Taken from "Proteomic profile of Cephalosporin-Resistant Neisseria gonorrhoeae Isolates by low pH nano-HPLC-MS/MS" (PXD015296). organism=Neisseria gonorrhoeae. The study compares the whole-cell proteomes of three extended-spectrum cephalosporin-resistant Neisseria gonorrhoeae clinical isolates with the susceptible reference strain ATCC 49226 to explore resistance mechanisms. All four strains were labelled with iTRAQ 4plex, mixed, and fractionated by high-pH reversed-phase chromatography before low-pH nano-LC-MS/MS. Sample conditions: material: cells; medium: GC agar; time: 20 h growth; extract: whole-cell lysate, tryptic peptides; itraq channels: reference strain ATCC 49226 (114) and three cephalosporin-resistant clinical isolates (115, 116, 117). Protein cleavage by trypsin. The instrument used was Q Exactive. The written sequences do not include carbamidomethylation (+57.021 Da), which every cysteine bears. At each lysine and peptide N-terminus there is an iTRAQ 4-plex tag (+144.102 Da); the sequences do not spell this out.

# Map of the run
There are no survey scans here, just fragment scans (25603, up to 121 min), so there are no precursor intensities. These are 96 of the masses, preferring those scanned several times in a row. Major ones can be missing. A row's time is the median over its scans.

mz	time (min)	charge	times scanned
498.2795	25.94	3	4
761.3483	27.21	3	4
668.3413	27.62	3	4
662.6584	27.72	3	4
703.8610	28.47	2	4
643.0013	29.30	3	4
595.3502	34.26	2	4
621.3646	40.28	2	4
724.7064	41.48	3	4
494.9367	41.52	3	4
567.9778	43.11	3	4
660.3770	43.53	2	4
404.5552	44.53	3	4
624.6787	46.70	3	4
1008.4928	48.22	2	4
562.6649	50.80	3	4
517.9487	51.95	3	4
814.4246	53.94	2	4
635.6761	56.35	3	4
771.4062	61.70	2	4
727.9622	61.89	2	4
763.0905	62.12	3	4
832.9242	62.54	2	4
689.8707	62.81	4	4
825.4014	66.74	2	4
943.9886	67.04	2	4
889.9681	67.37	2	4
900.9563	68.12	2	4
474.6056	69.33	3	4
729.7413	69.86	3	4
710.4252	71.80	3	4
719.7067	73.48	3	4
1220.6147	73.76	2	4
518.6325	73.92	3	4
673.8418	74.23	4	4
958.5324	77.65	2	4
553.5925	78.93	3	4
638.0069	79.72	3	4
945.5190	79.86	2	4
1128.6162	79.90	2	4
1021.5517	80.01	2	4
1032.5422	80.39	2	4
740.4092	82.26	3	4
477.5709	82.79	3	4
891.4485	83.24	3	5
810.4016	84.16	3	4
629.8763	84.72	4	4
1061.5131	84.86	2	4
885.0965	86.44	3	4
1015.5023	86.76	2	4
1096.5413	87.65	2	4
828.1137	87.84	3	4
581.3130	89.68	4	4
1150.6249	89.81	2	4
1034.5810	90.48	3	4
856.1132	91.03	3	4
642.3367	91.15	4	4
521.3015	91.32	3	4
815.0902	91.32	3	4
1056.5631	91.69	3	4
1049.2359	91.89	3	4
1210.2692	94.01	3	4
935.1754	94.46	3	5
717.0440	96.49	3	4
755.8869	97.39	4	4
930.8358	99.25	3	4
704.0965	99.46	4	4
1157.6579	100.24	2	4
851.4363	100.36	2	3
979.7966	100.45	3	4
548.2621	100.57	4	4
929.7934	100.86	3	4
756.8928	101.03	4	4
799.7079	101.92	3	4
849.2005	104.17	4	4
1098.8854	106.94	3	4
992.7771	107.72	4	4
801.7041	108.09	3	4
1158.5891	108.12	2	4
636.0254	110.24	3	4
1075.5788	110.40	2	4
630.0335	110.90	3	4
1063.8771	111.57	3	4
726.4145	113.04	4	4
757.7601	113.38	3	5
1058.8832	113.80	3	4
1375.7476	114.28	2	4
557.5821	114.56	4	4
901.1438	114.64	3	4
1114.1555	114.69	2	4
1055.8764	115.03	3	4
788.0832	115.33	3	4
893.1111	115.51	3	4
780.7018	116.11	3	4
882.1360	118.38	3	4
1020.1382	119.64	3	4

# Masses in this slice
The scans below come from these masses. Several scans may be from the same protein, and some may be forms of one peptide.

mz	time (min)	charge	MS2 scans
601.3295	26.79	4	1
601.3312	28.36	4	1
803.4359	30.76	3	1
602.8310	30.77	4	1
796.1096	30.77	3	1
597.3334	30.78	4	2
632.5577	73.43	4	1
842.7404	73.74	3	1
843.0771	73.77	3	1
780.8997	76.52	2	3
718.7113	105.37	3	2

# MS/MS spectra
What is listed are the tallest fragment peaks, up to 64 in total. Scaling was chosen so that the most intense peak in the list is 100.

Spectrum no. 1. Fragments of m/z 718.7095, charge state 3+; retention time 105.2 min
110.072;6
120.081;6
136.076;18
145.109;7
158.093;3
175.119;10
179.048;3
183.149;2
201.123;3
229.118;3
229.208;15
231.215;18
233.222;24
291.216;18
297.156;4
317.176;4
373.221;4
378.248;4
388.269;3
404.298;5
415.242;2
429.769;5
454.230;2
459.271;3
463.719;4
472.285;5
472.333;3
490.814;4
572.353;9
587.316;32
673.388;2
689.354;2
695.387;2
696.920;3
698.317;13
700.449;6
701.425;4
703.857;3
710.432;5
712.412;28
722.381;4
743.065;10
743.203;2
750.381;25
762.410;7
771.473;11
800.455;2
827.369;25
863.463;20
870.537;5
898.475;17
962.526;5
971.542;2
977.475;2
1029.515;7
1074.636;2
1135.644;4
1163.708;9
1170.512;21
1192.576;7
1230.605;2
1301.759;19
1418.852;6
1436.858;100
Candidate: DLVN(+0.98)YLVYMGEPAQLQR
Probability correct: 0.99
Source protein: Cytochrome c1 (E8M63_05360, A0AAX2TQB1)
Assigned peaks:
imm. Y 136.076
tag ion 145.109
y1-NH3 158.093
y1 175.119
internal PAQ 297.156
b2 373.221
b3 472.285
b4 587.316
y6-NH3 695.387
y6 712.412
a5 722.381
b5 750.381
b6 863.463
y8 898.475
b7 962.526
y9 1029.515
y10 1192.576

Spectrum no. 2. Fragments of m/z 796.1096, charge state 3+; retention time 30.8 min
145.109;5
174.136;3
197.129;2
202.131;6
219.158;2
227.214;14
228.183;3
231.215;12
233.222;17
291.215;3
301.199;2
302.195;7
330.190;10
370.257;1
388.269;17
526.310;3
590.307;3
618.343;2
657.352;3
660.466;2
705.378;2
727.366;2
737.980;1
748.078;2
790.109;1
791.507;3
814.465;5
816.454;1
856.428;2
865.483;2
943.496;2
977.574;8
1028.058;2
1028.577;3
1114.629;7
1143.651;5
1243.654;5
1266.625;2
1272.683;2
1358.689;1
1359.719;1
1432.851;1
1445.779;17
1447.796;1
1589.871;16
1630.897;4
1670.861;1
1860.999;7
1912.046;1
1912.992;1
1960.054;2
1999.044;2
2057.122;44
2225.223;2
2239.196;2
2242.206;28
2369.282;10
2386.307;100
Candidate: GQPVMVKDEHGEMKPK
Probability correct: 0.99
Source protein: Cytochrome c1 (E8M63_05360, A0AAX2TQB1)
Assigned peaks:
tag ion 145.109
a1 174.136
b1 202.131
y1 291.215
a2 302.195
b2 330.190
y2-H2O 370.257
y2 388.269
b4 526.310
internal GEMK 590.307
internal MVKD 618.343
b5 657.352
y3 660.466
b10++ 705.378
precursor-H2O+++ 790.109
y4 791.507
internal PVMVKD 814.465
y11++ 865.483
y6 977.574
y7 1114.629
b8 1143.651
b9 1272.683
y9 1358.689
y10 1630.897
y12 1860.999
y13 1960.054
b14 1999.044
y14 2057.122
precursor 2386.307

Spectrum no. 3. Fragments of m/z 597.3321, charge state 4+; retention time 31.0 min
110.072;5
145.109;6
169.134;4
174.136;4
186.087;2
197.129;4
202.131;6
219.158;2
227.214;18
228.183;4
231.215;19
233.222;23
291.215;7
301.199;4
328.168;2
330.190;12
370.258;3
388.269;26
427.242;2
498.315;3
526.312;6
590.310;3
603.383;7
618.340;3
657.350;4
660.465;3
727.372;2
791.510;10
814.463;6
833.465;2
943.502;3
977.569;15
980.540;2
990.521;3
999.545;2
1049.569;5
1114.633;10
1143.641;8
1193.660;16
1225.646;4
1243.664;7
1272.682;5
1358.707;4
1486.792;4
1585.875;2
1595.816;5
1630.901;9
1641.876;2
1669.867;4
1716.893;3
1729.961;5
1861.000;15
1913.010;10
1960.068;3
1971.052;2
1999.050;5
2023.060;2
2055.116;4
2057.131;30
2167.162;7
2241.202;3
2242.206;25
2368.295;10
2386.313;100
The same neutral mass as scan 2, in a different charge state and at about the same time. The peaks in common include that scan's y4, y6, y7, y9, y10, y12, y13 and y14.
Candidate: GQPVMVKDEHGEMKPK
Probability correct: 0.99
Source protein: Cytochrome c1 (E8M63_05360, A0AAX2TQB1)
Assigned peaks:
imm. H 110.072
tag ion 145.109
internal PV-CO 169.134
a1 174.136
internal PV 197.129
b1 202.131
y1 291.215
internal PVM 328.168
b2 330.190
y2-H2O 370.258
y2 388.269
b3 427.242
a4 498.315
b4 526.312
internal GEMK 590.310
internal MVKD 618.340
b5 657.350
y3 660.465
y4 791.510
internal PVMVKD 814.463
y6 977.569
y13++ 980.540
y7 1114.633
b8 1143.641
precursor++ 1193.660
y8-H2O 1225.646
y8 1243.664
b9 1272.682
y9 1358.707
b12 1595.816
y10 1630.901
y11 1729.961
y12 1861.000
y13 1960.068
a14 1971.052
b14 1999.050
y14 2057.131
y15-H2O 2167.162
precursor 2386.313

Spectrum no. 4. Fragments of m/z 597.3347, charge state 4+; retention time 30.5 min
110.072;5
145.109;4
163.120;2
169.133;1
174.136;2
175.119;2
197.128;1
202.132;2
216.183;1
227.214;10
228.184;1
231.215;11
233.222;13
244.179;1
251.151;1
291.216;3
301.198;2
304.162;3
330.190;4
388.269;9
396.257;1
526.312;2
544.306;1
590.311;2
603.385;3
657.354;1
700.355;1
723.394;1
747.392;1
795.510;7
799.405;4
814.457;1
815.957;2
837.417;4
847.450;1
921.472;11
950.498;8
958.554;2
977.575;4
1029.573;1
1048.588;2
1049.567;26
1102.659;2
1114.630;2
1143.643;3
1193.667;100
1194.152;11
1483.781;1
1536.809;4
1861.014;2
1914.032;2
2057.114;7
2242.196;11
The same neutral mass as scan 2, in a different charge state and at about the same time. Recurring here: scan 2's b5, b8, y1, y2, y6, y7, y12 and y14.
Candidate: GQPVMVKDEHGEMKPK
Probability correct: 0.99
Source protein: Cytochrome c1 (E8M63_05360, A0AAX2TQB1)
Assigned peaks:
imm. H 110.072
tag ion 145.109
a1 174.136
b1 202.132
y1 291.216
b2 330.190
y2 388.269
y4++ 396.257
b4 526.312
y10+++ 544.306
b5 657.354
y10++ 815.957
y6 977.575
y7 1114.630
b8 1143.643
precursor++ 1193.667
y12 1861.014
y14 2057.114

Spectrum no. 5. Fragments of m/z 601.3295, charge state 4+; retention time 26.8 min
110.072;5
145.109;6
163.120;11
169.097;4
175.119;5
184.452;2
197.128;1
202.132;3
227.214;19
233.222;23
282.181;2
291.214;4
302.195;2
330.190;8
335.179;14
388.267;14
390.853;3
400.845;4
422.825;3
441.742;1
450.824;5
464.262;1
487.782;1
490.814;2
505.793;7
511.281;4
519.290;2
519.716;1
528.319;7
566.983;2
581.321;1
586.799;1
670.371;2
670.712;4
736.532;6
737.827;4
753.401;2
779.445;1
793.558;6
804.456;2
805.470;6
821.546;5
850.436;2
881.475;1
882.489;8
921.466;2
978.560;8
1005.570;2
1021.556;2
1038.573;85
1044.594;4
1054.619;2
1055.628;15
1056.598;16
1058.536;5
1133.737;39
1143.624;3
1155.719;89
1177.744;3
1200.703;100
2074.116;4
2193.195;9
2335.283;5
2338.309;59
Candidate: GQPVM(+15.99)VKDEHGEMKPK
Probability correct: 0.45
Lower-ranked matches: GQPVMVKDEHGEM(+15.99)KPK [0.45]
The doubt is over which residue is modified.
Source protein: Cytochrome c1 (E8M63_05360, A0AAX2TQB1)
Assigned peaks (first sequence):
imm. H 110.072
tag ion 145.109
b1 202.132
y1 291.214
a2 302.195
b2 330.190
y2 388.267
b7 1044.594

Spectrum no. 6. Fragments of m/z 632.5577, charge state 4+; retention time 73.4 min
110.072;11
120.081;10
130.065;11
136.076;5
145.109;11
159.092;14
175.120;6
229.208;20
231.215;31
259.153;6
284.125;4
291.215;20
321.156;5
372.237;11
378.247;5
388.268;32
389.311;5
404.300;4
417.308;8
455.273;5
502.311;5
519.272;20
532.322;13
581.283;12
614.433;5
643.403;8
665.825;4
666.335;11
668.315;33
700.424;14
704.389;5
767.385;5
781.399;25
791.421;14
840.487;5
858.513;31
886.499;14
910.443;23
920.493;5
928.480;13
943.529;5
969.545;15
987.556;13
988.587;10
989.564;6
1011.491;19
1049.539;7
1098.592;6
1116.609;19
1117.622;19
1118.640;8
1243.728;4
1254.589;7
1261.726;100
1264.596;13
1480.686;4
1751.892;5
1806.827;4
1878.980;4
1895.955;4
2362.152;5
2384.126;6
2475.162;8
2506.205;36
Candidate: NLM(+15.99)FTTDNVGDVMHSAMNPK with an M+1 precursor
Probability correct: 0.95
Source protein: Cytochrome c1 (E8M63_05360, A0AAX2TQB1)
Assigned peaks:
imm. H 110.072
imm. F 120.081
tag ion 145.109
b1 259.153
y1 291.215
b2 372.237
y2 388.268
b3-CH4SO 455.273
y3 502.311
b3 519.272
y11++ 665.825
b4 666.335
y5 704.389
b5 767.385
y6 791.421
y7 928.480

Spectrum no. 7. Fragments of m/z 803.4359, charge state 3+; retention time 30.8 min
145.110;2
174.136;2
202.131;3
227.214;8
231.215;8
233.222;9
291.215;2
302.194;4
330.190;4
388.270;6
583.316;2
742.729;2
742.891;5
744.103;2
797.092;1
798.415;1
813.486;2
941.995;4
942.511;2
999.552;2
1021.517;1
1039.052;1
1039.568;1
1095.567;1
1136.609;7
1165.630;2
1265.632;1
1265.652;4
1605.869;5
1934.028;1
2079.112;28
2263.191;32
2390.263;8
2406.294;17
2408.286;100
Candidate: unassigned

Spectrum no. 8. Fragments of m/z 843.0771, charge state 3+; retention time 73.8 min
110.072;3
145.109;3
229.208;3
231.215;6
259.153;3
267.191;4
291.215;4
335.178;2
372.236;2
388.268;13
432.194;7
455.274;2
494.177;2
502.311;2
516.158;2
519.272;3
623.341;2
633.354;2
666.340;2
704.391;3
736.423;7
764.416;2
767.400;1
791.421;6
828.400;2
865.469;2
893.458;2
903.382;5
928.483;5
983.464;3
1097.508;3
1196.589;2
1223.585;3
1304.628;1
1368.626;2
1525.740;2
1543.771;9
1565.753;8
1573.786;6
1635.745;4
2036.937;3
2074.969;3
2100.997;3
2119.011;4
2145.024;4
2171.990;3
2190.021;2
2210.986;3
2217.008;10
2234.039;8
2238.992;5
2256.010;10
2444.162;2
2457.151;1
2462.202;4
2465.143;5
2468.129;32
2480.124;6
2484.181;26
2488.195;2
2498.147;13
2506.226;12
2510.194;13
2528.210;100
Candidate: NLM(+15.99)FTTDNVGDVMHSAMNPK with an M+1 precursor
Probability correct: 0.99
Source protein: Cytochrome c1 (E8M63_05360, A0AAX2TQB1)
Assigned peaks:
imm. H 110.072
tag ion 145.109
b1 259.153
y1 291.215
b2 372.236
y2 388.268
b3-CH4SO 455.274
y3 502.311
b3 519.272
y4 633.354
b4 666.340
y5 704.391
y6 791.421
y7 928.483
b7 983.464
b8 1097.508
b11-CH4SO 1304.628
b11 1368.626
y13-H2O 1525.740
b19-CH4SO 2171.990

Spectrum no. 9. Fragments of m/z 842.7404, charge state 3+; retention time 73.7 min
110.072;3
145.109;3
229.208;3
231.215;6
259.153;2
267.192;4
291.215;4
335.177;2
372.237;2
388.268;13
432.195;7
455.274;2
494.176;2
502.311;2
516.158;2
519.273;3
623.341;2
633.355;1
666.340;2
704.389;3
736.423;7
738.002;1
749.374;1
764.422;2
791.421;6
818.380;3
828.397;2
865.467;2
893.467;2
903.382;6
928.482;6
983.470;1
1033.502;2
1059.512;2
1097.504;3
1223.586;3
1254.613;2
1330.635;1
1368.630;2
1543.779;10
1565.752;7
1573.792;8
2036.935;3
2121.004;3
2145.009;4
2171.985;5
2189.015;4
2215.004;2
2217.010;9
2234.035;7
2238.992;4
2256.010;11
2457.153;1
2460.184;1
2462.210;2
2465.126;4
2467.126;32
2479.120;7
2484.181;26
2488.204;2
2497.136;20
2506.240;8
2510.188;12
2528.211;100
Candidate: NLM(+15.99)FTTDNVGDVMHSAMNPK
Probability correct: 0.90
Source protein: Cytochrome c1 (E8M63_05360, A0AAX2TQB1)
Assigned peaks:
imm. H 110.072
tag ion 145.109
b1 259.153
y1 291.215
b2 372.237
y2 388.268
b3-CH4SO 455.274
y3 502.311
b3 519.273
y4 633.355
b4 666.340
y5 704.389
b5-H2O 749.374
y6 791.421
y7 928.482
b7 983.470
b8-CH4SO 1033.502
y8 1059.512
b8 1097.504
y11 1330.635
b11 1368.630

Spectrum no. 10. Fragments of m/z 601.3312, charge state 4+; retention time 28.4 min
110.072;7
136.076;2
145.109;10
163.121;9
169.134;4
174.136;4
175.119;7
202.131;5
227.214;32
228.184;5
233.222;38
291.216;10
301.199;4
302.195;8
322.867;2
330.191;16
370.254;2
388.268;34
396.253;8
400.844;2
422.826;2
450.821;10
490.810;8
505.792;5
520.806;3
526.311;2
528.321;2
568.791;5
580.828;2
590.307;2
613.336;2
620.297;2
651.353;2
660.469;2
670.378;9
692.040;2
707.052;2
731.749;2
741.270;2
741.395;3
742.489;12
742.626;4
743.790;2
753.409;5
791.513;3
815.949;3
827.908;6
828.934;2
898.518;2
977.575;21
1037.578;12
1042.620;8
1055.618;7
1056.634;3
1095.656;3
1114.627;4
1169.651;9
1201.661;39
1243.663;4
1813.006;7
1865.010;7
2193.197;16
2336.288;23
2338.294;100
Against scan 4, the neutral mass is about 15.99 Da heavier. Recurring here: that scan's b2, b4, y1, y2, y4++, y6, y7 and y10++.
Candidate: GQPVM(+15.99)VKDEHGEMKPK
Probability correct: 0.99
Source protein: Cytochrome c1 (E8M63_05360, A0AAX2TQB1)
Assigned peaks:
imm. H 110.072
tag ion 145.109
a1 174.136
b1 202.131
y1 291.216
a2 302.195
b2 330.191
y2 388.268
y4++ 396.253
b4 526.311
internal GEMK 590.307
y8-H2O++ 613.336
y3 660.469
y4 791.513
y10++ 815.949
y6 977.575
y7 1114.627
precursor++ 1201.661
y8 1243.663
y12-CH4SO 1813.006

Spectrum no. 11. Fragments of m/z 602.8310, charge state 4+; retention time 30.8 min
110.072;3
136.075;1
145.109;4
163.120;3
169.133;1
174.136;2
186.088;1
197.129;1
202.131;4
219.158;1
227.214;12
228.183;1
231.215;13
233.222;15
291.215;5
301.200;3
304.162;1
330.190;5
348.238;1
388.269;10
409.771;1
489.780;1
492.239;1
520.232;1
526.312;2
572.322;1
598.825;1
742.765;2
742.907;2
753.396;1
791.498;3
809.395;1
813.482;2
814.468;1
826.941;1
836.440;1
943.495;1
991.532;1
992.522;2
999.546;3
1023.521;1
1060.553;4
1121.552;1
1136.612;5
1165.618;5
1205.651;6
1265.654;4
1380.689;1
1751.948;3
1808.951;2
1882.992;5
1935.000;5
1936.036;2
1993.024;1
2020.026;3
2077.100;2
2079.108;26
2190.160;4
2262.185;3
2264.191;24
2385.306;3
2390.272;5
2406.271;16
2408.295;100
Candidate: no reliable match

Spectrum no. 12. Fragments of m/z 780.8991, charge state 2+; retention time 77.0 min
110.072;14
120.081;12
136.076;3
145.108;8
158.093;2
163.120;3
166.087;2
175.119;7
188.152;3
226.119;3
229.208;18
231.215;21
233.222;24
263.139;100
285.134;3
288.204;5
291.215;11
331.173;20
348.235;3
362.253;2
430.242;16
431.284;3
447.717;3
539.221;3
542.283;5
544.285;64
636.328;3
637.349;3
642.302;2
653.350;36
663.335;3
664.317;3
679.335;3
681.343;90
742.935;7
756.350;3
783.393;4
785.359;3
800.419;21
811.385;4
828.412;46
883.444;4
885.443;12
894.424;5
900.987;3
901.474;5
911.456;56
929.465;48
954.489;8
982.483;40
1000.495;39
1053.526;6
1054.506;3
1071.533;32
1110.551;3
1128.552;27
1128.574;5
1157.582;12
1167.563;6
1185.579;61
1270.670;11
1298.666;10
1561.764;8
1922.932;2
Candidate: unidentified

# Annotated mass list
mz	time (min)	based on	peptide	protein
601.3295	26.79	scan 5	GQPVM(+15.99)VKDEHGEMKPK (site uncertain)	Cytochrome c1 (A0AAX2TQB1)
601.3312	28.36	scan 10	GQPVM(+15.99)VKDEHGEMKPK	Cytochrome c1 (A0AAX2TQB1)
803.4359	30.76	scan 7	not assigned	-
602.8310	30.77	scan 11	not assigned	-
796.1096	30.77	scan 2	GQPVMVKDEHGEMKPK	Cytochrome c1 (A0AAX2TQB1)
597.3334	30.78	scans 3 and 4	GQPVMVKDEHGEMKPK	Cytochrome c1 (A0AAX2TQB1)
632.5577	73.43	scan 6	NLM(+15.99)FTTDNVGDVMHSAMNPK with an M+1 precursor	Cytochrome c1 (A0AAX2TQB1)
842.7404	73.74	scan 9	NLM(+15.99)FTTDNVGDVMHSAMNPK	Cytochrome c1 (A0AAX2TQB1)
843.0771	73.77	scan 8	NLM(+15.99)FTTDNVGDVMHSAMNPK with an M+1 precursor	Cytochrome c1 (A0AAX2TQB1)
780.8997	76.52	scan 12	not assigned	-
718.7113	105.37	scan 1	DLVN(+0.98)YLVYMGEPAQLQR	Cytochrome c1 (A0AAX2TQB1)

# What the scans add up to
- Scans 1, 2, 3, 4, 5, 6, 8, 9 and 10: 3 peptides of Cytochrome c1 (E8M63_05360, A0AAX2TQB1). These scans cover residues 86-105, 176-191 and 220-236 of its 267 residues.